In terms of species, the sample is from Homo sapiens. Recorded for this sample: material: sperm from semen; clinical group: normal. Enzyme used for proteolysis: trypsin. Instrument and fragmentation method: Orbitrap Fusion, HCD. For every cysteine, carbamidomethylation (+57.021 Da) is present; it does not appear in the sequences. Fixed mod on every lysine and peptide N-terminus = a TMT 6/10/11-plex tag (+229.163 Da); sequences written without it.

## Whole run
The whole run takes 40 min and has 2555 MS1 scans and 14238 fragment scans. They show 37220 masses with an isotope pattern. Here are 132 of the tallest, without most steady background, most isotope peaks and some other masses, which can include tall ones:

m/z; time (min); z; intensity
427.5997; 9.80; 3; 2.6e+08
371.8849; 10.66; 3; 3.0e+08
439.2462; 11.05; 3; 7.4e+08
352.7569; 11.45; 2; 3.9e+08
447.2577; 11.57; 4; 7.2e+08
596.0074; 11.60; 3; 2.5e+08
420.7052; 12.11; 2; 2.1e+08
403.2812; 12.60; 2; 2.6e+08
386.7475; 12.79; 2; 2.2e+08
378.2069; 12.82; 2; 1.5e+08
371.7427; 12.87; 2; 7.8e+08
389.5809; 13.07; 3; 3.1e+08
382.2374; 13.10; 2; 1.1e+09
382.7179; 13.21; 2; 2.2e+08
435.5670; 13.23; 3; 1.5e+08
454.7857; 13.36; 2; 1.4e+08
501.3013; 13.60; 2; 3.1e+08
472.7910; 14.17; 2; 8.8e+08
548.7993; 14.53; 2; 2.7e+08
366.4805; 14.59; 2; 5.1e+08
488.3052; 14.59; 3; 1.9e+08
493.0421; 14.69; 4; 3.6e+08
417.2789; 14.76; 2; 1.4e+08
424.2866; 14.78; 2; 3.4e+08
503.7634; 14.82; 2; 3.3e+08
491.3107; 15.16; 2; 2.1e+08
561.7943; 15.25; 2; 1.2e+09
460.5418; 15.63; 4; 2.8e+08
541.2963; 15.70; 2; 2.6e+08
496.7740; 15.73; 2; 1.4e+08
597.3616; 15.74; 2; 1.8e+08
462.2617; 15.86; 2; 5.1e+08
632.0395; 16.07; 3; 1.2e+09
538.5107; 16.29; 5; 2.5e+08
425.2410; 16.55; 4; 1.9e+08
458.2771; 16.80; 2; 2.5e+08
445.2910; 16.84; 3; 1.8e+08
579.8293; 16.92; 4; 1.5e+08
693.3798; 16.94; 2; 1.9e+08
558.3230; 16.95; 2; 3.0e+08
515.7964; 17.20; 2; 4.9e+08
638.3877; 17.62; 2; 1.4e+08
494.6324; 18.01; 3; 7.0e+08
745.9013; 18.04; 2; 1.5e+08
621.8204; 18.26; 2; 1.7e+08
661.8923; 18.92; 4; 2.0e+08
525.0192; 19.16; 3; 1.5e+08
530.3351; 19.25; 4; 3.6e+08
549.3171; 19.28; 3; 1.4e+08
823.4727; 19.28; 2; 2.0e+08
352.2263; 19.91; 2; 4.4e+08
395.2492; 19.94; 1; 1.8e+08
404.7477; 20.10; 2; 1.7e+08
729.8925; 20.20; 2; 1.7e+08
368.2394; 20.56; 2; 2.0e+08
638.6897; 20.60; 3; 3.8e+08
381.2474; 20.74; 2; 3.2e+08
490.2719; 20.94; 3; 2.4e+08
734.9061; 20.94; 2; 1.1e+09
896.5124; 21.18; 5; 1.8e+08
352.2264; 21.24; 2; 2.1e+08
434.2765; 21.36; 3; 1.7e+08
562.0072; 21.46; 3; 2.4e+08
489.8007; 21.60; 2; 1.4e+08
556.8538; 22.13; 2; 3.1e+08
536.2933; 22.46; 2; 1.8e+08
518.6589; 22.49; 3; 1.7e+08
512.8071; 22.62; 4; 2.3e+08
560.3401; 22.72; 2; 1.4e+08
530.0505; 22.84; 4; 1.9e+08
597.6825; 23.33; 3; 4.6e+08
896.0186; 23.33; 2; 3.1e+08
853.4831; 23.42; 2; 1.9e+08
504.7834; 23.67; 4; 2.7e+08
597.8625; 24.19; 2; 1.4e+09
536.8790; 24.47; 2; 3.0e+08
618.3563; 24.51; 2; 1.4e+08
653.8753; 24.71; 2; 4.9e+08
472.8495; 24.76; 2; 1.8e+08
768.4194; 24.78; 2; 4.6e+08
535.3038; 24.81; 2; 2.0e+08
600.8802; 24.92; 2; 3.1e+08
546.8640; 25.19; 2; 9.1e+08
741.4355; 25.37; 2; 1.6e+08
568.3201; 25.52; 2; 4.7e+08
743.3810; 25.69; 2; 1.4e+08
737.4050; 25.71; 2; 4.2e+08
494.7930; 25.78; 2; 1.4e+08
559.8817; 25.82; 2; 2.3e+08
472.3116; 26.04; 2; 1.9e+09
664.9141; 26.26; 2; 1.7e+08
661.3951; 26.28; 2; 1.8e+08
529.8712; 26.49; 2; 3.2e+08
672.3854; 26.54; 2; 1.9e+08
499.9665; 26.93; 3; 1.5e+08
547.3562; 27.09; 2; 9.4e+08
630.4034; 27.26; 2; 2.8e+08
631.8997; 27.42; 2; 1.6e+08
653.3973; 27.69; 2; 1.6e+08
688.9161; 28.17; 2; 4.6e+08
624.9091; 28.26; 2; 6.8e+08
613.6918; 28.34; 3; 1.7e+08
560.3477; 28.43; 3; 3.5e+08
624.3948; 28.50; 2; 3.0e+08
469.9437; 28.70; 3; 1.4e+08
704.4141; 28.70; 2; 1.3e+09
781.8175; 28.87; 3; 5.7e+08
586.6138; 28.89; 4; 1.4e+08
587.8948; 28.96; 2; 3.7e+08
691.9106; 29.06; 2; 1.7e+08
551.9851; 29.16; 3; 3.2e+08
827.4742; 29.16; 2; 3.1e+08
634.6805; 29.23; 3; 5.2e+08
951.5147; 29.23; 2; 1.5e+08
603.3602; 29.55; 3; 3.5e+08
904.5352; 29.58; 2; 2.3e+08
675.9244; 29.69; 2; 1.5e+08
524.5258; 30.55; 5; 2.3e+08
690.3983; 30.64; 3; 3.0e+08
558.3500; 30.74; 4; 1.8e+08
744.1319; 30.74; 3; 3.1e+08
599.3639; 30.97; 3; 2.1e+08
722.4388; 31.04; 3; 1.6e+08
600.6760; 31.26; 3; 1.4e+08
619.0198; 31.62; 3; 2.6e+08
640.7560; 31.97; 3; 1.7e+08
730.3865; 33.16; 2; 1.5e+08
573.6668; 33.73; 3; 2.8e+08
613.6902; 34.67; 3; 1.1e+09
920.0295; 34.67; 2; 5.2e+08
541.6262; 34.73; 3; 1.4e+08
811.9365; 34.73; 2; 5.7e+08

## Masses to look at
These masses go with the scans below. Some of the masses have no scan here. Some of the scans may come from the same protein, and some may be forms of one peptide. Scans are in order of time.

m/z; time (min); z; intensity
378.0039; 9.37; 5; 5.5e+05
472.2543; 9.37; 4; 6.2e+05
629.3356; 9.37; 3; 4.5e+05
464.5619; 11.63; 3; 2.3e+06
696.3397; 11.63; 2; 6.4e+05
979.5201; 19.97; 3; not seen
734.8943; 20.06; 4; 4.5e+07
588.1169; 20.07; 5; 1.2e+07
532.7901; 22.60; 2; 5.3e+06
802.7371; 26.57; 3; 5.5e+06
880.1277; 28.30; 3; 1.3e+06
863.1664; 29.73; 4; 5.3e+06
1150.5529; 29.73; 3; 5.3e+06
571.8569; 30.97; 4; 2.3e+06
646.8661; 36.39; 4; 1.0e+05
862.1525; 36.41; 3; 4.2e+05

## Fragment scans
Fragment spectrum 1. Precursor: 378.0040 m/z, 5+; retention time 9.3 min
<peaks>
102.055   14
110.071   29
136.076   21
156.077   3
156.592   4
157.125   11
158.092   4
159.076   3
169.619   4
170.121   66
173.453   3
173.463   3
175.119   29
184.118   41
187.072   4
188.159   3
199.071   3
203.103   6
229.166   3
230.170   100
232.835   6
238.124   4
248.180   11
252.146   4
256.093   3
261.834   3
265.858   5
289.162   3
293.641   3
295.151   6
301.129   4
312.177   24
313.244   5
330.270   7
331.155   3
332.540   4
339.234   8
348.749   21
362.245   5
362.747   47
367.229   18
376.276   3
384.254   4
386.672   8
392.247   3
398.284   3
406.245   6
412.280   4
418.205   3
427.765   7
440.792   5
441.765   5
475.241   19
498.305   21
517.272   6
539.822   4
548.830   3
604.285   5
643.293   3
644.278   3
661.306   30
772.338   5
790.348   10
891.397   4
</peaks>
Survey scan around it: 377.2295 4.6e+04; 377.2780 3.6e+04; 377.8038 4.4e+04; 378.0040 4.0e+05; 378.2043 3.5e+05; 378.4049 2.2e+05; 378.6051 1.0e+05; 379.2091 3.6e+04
Candidate sequences: {"HKVGDTEGEYHR": 0.99}
Source protein: A-kinase anchor protein 4 (AKAP4, Q5JQC9)
Peaks accounted for: whole tag at 230.170, b2++ at 362.747, b1++ at 184.118, y5 at 661.306, immonium H at 110.071, y1 at 175.119, y2 at 312.177, immonium Y at 136.076, b5++ at 498.305, y3 at 475.241, b1 at 367.229, immonium E at 102.055, y6 at 790.348, y6-H2O++ at 386.672, a1 at 339.234, y2-NH3 at 295.151, y6-H2O at 772.338, b4++ at 440.792, y4 at 604.285, int(YH) at 301.129, b3++ at 412.280, b6-H2O++ at 539.822, y2++ at 156.592, y3++ at 238.124, y1-NH3 at 158.092, int(EG) at 187.072, y7 at 891.397, b5+++ at 332.540, b6++ at 548.830, y5++ at 331.155, y5-H2O at 643.293, y5-NH3 at 644.278, y4-H2O++ at 293.641, int(EG-CO) at 159.076

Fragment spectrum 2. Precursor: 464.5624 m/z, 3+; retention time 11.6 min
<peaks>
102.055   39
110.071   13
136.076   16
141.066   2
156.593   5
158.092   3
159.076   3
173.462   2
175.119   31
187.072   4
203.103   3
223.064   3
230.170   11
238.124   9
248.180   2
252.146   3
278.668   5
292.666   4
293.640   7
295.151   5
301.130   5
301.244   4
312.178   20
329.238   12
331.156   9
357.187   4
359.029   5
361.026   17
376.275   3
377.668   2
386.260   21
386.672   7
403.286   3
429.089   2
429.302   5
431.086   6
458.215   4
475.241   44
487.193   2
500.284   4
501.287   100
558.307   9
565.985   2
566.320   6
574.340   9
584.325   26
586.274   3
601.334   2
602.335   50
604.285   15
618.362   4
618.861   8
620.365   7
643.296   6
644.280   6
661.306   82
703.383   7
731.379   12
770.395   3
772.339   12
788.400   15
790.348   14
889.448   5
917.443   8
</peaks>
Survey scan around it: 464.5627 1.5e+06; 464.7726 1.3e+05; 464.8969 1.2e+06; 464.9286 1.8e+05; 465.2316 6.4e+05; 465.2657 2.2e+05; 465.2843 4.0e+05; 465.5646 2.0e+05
Compared with scan 1, this peptide measures about 494.32 Da lighter. Recurring here: scan 1's y2, y2++, y3, y3++, y4, y5, y5++ and y6.
Candidate sequences: {"VGDTEGEYHR": 0.99}
Source protein: A-kinase anchor protein 4 (AKAP4, Q5JQC9)
Peaks accounted for: b3 at 501.287, y5 at 661.306, b4 at 602.335, y3 at 475.241, immonium E at 102.055, y1 at 175.119, b4-H2O at 584.325, b2 at 386.260, y2 at 312.178, immonium Y at 136.076, b6 at 788.400, y4 at 604.285, y6 at 790.348, immonium H at 110.071, b5 at 731.379, b1 at 329.238, y6-H2O at 772.339, whole tag at 230.170, a4 at 574.340, y3++ at 238.124, y5++ at 331.156, b7 at 917.443, y4-H2O++ at 293.640, a5 at 703.383, y6-H2O++ at 386.672, y5-NH3 at 644.280, y5-H2O at 643.296, y2-NH3 at 295.151, a7 at 889.448, int(YH) at 301.130, y2++ at 156.593, a1 at 301.244, int(EG) at 187.072, y3-NH3 at 458.215, int(EG-CO) at 159.076, y4-H2O at 586.274, y1-NH3 at 158.092, b6-H2O at 770.395, int(GEYH) at 487.193

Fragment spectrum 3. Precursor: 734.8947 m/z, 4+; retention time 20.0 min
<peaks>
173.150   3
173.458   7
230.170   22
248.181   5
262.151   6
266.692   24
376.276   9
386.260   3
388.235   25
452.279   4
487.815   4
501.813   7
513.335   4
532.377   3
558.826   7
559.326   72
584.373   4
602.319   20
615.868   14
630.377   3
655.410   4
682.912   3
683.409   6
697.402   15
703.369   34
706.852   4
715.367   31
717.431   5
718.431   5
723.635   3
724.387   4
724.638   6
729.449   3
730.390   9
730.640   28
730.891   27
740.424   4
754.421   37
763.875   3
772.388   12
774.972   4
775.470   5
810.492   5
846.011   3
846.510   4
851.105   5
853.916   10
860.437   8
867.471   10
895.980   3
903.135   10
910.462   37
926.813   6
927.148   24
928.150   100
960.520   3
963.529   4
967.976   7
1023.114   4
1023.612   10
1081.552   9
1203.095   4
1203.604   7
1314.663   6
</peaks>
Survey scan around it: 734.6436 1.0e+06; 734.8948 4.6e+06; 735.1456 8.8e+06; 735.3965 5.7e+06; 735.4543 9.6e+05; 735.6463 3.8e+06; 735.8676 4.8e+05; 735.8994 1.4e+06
Candidate sequences: {"GVCKVDLYNPEGQQDQDRK": 0.99}
Source protein: A-kinase anchor protein 4 (AKAP4, Q5JQC9)
Peaks accounted for: b6++ at 559.326, y13++ at 910.462, b9++ at 754.421, y10++ at 715.367, p-NH3++++ at 730.640, p-NH3++++ M+1 at 730.891, y4++ at 388.235, y2++ at 266.692, whole tag at 230.170, y8++ at 602.319, b8++ at 697.402, b7++ at 615.868, y11++ at 772.388, y12++ at 853.916, b11++ at 867.471, p-H2O++++ at 730.390, y1 at 376.276, b15++ at 1081.552, y14++ at 967.976, b5++ at 501.813, b17++ M+1 at 1203.604, y9-H2O at 1314.663, y17+++ at 851.105, y4 at 775.470, b4++ at 452.279, y10-NH3++ at 706.852, b17++ at 1203.095, y11-NH3++ at 763.875, b12++ at 895.980, y2 at 532.377, b2 at 386.260, y3-NH3 at 630.377

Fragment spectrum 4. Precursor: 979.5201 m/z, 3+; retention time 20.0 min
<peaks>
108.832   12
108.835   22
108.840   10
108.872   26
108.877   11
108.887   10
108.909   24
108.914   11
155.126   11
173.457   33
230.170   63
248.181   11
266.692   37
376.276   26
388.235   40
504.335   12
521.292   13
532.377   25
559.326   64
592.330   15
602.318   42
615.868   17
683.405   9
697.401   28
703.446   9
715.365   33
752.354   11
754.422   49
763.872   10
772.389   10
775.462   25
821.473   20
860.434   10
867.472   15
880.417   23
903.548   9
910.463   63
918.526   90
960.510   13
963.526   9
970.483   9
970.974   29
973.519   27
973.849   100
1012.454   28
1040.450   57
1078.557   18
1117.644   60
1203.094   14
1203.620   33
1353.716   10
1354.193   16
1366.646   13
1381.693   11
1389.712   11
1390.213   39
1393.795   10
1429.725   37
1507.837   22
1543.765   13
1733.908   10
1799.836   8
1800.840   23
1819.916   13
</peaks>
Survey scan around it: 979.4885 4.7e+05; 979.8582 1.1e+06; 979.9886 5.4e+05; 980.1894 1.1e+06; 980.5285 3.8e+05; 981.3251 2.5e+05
The same neutral mass as scan 3, at another charge and at about the same time. Shared peaks include that scan's y2, y2++, y4, y4++, y8++, y10++, y11++ and y13++.
Candidate sequences: {"GVCKVDLYNPEGQQDQDRK": 0.99}
Source protein: A-kinase anchor protein 4 (AKAP4, Q5JQC9)
Peaks accounted for: p-NH3+++ at 973.849, b6++ at 559.326, whole tag at 230.170, y13++ at 910.463, b6 at 1117.644, b9++ at 754.422, y8++ at 602.318, y4++ at 388.235, y10 at 1429.725, y2++ at 266.692, y10++ at 715.365, y8 at 1203.620, b8++ at 697.401, p-H2O+++ at 973.519, y1 at 376.276, y4 at 775.462, y2 at 532.377, b9 at 1507.837, b7++ at 615.868, b11++ at 867.472, b17++ at 1203.094, y11 at 1543.765, y13 at 1819.916, y11++ at 772.389, b8 at 1393.795, y11-NH3++ at 763.872, b4 at 903.548

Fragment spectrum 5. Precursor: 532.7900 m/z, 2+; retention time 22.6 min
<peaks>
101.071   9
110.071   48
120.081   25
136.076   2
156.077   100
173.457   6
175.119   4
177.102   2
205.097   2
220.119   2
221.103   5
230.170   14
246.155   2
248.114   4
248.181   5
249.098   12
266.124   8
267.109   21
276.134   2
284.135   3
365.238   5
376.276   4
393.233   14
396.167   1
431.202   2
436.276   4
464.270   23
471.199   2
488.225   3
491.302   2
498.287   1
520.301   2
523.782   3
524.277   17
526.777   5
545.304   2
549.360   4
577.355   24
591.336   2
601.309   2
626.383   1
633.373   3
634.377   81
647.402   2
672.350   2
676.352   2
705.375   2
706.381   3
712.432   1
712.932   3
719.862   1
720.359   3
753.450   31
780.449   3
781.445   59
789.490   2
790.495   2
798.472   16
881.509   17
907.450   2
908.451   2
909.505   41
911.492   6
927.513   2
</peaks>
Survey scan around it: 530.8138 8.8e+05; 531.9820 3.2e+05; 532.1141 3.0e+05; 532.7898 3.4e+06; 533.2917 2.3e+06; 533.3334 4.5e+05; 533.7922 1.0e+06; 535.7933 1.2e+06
Candidate sequences: {"YALGFQH": 0.99}
Source protein: A-kinase anchor protein 4 (AKAP4, Q5JQC9)
Peaks accounted for: y1 at 156.077, b4 at 634.377, b5 at 781.445, immonium H at 110.071, b6 at 909.505, a5 at 753.450, immonium F at 120.081, b3 at 577.355, b2 at 464.270, y2-NH3 at 267.109, a6 at 881.509, p-NH3++ at 524.277, whole tag at 230.170, b1 at 393.233, immonium Q at 101.071, y2-H2O at 266.124, a1 at 365.238, a3 at 549.360, a2 at 436.276, y4 at 488.225, y2 at 284.135, p-H2O++ at 523.782, y5 at 601.309, y3 at 431.202, immonium Y at 136.076, int(GF-CO) at 177.102, int(FQ) at 276.134, int(GF) at 205.097, y4-NH3 at 471.199, y6 at 672.350

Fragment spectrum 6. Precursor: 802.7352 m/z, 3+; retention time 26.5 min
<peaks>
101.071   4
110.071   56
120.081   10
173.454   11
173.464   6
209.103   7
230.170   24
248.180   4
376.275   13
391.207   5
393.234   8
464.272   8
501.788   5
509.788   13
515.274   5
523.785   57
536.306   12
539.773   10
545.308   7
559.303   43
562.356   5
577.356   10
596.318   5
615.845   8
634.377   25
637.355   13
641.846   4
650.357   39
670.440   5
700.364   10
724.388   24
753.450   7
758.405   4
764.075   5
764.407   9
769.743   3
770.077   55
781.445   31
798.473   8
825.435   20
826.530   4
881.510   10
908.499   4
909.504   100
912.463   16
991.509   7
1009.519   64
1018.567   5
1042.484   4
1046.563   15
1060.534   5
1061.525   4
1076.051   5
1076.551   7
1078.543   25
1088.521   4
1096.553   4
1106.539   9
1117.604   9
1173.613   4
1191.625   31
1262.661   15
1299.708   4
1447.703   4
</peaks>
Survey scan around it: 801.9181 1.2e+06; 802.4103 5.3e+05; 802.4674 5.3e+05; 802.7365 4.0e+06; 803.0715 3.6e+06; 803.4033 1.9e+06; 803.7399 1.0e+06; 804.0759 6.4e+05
Against scan 5, the neutral mass is about 1341.62 Da heavier. Shared peaks include scan 5's b1, b2, b3, b4, b5 and b6.
Candidate sequences: {"YALGFQHALS[Phospho]PSTSTCK": 0.99}
Source protein: A-kinase anchor protein 4 (AKAP4, Q5JQC9)
Peaks accounted for: b6 at 909.504, y7 at 1009.519, b7++ at 523.785, immonium H at 110.071, p-H3PO4+++ at 770.077, b8++ at 559.303, b10-H3PO4++ at 650.357, b5 at 781.445, y9-H3PO4 at 1191.625, b4 at 634.377, y8-H3PO4 at 1078.543, y4 at 724.388, whole tag at 230.170, y5 at 825.435, y6 at 912.463, b7 at 1046.563, y10-H3PO4 at 1262.661, y3 at 637.355, y1 at 376.275, y2 at 536.306, y8-H3PO4++ at 539.773, a6 at 881.510, b3 at 577.356, immonium F at 120.081, y11-H3PO4++ at 700.364, b8 at 1117.604, b1 at 393.234, b2 at 464.272, b9++ at 615.845, a5 at 753.450, y7-H2O at 991.509, int(HA) at 209.103, a7 at 1018.567, b7-NH3++ at 515.274, y9-H3PO4++ at 596.318, b10-H3PO4 at 1299.708, immonium Q at 101.071

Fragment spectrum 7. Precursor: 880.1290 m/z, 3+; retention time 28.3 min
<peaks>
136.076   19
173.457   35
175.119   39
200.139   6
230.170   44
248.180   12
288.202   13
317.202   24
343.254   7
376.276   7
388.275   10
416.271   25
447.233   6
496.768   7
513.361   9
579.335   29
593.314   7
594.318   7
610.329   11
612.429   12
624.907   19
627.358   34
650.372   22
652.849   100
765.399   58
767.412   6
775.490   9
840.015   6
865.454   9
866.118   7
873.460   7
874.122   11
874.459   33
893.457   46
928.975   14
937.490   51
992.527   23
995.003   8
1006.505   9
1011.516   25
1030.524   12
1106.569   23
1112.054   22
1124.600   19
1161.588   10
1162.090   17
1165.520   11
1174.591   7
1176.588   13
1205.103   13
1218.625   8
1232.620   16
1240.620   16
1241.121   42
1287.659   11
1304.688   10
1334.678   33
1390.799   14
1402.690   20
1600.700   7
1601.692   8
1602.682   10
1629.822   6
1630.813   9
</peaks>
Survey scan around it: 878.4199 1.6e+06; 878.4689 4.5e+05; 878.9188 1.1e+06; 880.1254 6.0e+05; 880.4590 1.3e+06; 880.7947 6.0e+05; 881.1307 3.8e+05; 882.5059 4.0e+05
Candidate sequences: {"SVYADQVNIDYLMNRPQNLR": 0.99}
Source protein: A-kinase anchor protein 4 (AKAP4, Q5JQC9)
Peaks accounted for: y10++ at 652.849, b5 at 765.399, y15++ at 937.490, b6 at 893.457, whole tag at 230.170, y1 at 175.119, y5 at 627.358, p-NH3+++ at 874.459, b10 at 1334.678, b3 at 579.335, y8-NH3 at 1011.516, b2 at 416.271, b1 at 317.202, b7 at 992.527, b8 at 1106.569, y18++ at 1112.054, b4 at 650.372, y11-NH3 at 1402.690, y9-NH3 at 1124.600, immonium Y at 136.076, y19++ M+1 at 1162.090, b19++ at 1232.620, y15-NH3++ at 928.975, y2 at 288.202, y17++ at 1030.524, p-H2O+++ at 874.122, y10-NH3 at 1287.659, y5-NH3 at 610.329, y19++ at 1161.588, y10 at 1304.688, a2 at 388.275, b15++ at 1006.505, y13-NH3 M+1 at 1630.813, y16++ at 995.003, y14++ at 873.460, y13-NH3 at 1629.822

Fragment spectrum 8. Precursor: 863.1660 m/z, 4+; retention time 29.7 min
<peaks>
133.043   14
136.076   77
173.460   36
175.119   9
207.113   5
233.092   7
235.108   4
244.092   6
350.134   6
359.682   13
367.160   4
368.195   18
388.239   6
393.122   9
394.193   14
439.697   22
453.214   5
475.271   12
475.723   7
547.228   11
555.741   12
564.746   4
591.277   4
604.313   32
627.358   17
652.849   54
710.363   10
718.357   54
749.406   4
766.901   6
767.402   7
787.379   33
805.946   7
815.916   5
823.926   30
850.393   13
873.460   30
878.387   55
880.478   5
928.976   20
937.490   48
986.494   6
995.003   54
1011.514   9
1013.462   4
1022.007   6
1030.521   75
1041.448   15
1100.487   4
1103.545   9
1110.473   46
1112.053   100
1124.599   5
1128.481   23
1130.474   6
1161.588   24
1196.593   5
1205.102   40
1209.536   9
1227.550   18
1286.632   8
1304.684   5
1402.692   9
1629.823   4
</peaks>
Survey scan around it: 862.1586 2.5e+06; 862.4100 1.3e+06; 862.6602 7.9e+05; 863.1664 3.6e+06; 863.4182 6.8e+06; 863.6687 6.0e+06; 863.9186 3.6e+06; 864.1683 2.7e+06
Compared with scan 7, this peptide measures about 811.27 Da heavier. The peaks in common include that scan's y10, y10++, y14++, y15++, y16++, y17++, y18++ and y19++. Shifted by that mass: scan 7's b1 to 1128.481 (b8 here), b2 to 1227.550 (b9 here).
Candidate sequences: {"ASSENCYSVYADQVNIDYLMNRPQNLR": 0.99}
Source protein: A-kinase anchor protein 4 (AKAP4, Q5JQC9)
Peaks accounted for: y18++ at 1112.053, immonium Y at 136.076, y17++ at 1030.521, b6 at 878.387, b5 at 718.357, y16++ at 995.003, y10++ at 652.849, y15++ at 937.490, b8-H2O at 1110.473, y20++ at 1205.102, b4 at 604.313, y13++ at 823.926, y14++ at 873.460, y19++ at 1161.588, b8 at 1128.481, y15-NH3++ at 928.976, b9 at 1227.550, y5 at 627.358, b7 at 1041.448, immonium C(cam) at 133.043, a6 at 850.393, b3 at 475.271, y11++ at 710.363, y8-NH3 at 1011.514, y18-NH3++ at 1103.545, y11-NH3 at 1402.692, y1 at 175.119, b9-H2O at 1209.536, y21++ at 1286.632, y12++ M+1 at 767.402, int(EN) at 244.092, y16-NH3++ at 986.494, y17-NH3++ at 1022.007, y12++ at 766.901, b2 at 388.239, int(YAD) at 350.134, y10 at 1304.684, y20-NH3++ at 1196.593, y7-NH3 at 880.478, int(YA-CO) at 207.113, y9-NH3 at 1124.599, y13-NH3 at 1629.823, int(YA) at 235.108, a7 at 1013.462, a8 at 1100.487

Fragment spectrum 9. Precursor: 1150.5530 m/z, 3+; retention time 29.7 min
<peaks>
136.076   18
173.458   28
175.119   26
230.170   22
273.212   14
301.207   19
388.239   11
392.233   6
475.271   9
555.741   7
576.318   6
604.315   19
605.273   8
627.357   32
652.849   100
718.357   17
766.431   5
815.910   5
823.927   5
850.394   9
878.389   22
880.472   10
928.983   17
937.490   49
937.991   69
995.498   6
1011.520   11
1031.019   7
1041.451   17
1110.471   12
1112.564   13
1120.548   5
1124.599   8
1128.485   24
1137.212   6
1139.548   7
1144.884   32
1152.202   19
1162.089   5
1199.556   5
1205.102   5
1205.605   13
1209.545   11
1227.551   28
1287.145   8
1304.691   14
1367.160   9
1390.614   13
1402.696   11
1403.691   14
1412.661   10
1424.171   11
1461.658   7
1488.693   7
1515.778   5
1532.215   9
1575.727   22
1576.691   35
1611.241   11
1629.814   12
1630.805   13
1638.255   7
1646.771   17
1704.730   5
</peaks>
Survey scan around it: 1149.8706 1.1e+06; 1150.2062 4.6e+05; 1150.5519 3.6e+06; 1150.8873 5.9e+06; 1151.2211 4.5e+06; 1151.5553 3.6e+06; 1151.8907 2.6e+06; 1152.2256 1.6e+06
The same neutral mass as scan 8, in a different charge state and at about the same time. The peaks in common include scan 8's b9, y1, y5, y10, y10++, y13++, y15++ and y20++.
Candidate sequences: {"ASSENCYSVYADQVNIDYLMNRPQNLR": 0.99}
Source protein: A-kinase anchor protein 4 (AKAP4, Q5JQC9)
Peaks accounted for: y10++ at 652.849, y15++ M+1 at 937.991, y15++ at 937.490, b12 at 1576.691, y5 at 627.357, p-NH3+++ at 1144.884, b9 at 1227.551, y1 at 175.119, b8 at 1128.485, whole tag at 230.170, b6 at 878.389, b1 at 301.207, b4 at 604.315, immonium Y at 136.076, b5 at 718.357, y15-NH3++ at 928.983, b7 at 1041.451, y11-NH3 M+1 at 1403.691, y10 at 1304.691, a1 at 273.212, b10 at 1390.614, y13-NH3 M+1 at 1630.805, y20++ M+1 at 1205.605, b8-H2O at 1110.471, y13-NH3 at 1629.814, b2 at 388.239, b9-H2O at 1209.545, y11-NH3 at 1402.696, y8-NH3 at 1011.520, y7-NH3 at 880.472, a6 at 850.394, b3 at 475.271, y9-NH3 at 1124.599, b26++ at 1638.255, b11 at 1461.658, a4 at 576.318, y6++ at 392.233, y20++ at 1205.102, y13++ at 823.927, b13 at 1704.730, y6-NH3 at 766.431, a9 at 1199.556, y12-NH3 at 1515.778

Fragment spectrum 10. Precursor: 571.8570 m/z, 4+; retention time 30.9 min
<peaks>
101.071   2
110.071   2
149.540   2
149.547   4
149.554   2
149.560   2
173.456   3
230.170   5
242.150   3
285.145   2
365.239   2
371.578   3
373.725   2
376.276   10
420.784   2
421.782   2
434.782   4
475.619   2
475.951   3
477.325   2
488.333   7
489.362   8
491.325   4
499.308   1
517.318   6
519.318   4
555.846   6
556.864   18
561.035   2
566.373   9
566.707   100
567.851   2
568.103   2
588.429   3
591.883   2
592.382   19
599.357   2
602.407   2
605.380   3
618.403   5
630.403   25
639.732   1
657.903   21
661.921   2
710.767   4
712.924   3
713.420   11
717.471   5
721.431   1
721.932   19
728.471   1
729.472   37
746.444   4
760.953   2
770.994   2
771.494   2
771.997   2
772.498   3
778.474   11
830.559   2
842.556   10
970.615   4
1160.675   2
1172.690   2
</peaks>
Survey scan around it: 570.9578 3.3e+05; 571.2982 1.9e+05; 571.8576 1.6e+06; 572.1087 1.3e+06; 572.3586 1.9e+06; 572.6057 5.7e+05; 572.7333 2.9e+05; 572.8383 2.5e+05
Candidate sequences: {"LSSLVIQMAHKEIK": 0.99}
Source protein: A-kinase anchor protein 4 (AKAP4, Q5JQC9)
Peaks accounted for: b5 at 729.472, b4 at 630.403, y7++ at 657.903, y8++ at 721.932, y6++ at 592.382, y5++ at 556.864, y9++ at 778.474, y8-NH3++ at 713.420, b6 at 842.556, y1 at 376.276, y2 at 489.362, y4++ at 488.333, b3 at 517.318, y3 at 618.403, whole tag at 230.170, b7 at 970.615, y9+++ at 519.318, int(IQ) at 242.150, y8-H2O++ at 712.924, y5+++ at 371.578, immonium H at 110.071, a4 at 602.407, immonium Q at 101.071, b9 at 1172.690, b12+++ at 599.357, b3-H2O at 499.308

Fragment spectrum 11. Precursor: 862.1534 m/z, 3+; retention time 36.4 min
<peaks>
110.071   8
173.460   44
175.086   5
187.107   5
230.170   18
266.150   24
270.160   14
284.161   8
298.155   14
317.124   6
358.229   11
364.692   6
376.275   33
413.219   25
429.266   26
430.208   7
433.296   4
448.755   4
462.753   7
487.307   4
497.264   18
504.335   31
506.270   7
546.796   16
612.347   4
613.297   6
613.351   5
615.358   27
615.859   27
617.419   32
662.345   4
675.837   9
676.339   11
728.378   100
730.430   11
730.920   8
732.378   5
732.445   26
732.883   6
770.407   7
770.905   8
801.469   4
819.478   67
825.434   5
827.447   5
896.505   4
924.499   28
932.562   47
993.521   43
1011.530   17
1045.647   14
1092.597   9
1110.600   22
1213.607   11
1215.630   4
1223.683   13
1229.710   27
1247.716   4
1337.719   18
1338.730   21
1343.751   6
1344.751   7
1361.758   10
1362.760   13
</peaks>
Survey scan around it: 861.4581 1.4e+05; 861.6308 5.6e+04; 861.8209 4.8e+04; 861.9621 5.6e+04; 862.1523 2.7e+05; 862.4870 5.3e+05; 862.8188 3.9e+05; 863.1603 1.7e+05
Candidate sequences: {"QAPSDPVSVLNW[Oxidation]LLSDLQK": 0.90}
Source protein: A-kinase anchor protein 4 (AKAP4, Q5JQC9)
Peaks accounted for: b5 at 728.378, y5 at 819.478, y6 at 932.562, b8-H2O at 993.521, y1 at 376.275, y3 at 617.419, y2 at 504.335, b7 at 924.499, y8-H2O at 1229.710, y8-H2O++ M+1 at 615.859, y8-H2O++ at 615.358, y4 at 732.445, b2 at 429.266, int(PVS-H2O) at 266.150, b9 at 1110.600, b11 M+1 at 1338.730, b11 at 1337.719, whole tag at 230.170, b8 at 1011.530, y7 at 1045.647, b10 at 1223.683, y9 M+1 at 1362.760, b1 at 358.229, y9 at 1361.758, b9-H2O at 1092.597, int(PVS) at 284.161, y9-H2O M+1 at 1344.751, int(LNW[Oxidation]) at 430.208, int(NW[Oxidation]) at 317.124, y9-H2O at 1343.751, b4 at 613.351, int(VS) at 187.107, b6 at 825.434, y2-NH3 at 487.307, y5-H2O at 801.469, y8 at 1247.716, a7 at 896.505

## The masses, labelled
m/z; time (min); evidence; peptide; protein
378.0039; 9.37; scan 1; HKVGDTEGEYHR; AKAP4
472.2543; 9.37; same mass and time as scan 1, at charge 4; HKVGDTEGEYHR; AKAP4
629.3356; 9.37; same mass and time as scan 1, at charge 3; HKVGDTEGEYHR; AKAP4
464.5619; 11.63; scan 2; VGDTEGEYHR; AKAP4
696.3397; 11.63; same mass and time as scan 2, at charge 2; VGDTEGEYHR; AKAP4
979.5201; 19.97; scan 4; GVCKVDLYNPEGQQDQDRK; AKAP4
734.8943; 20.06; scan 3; GVCKVDLYNPEGQQDQDRK; AKAP4
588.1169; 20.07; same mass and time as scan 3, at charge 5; GVCKVDLYNPEGQQDQDRK; AKAP4
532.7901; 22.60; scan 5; YALGFQH; AKAP4
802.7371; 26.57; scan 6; YALGFQHALS[Phospho]PSTSTCK; AKAP4
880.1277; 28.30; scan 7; SVYADQVNIDYLMNRPQNLR; AKAP4
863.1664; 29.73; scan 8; ASSENCYSVYADQVNIDYLMNRPQNLR; AKAP4
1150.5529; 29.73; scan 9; ASSENCYSVYADQVNIDYLMNRPQNLR; AKAP4
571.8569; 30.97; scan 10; LSSLVIQMAHKEIK; AKAP4
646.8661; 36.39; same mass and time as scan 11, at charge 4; QAPSDPVSVLNW[Oxidation]LLSDLQK; AKAP4
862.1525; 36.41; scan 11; QAPSDPVSVLNW[Oxidation]LLSDLQK; AKAP4

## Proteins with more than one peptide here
- Scans 1, 2, 3, 4, 5, 6, 7, 8, 9, 10 and 11: 9 peptides of A-kinase anchor protein 4 (AKAP4, Q5JQC9). These scans cover residues 22-40, 102-176 and 224-237 of its 854 residues.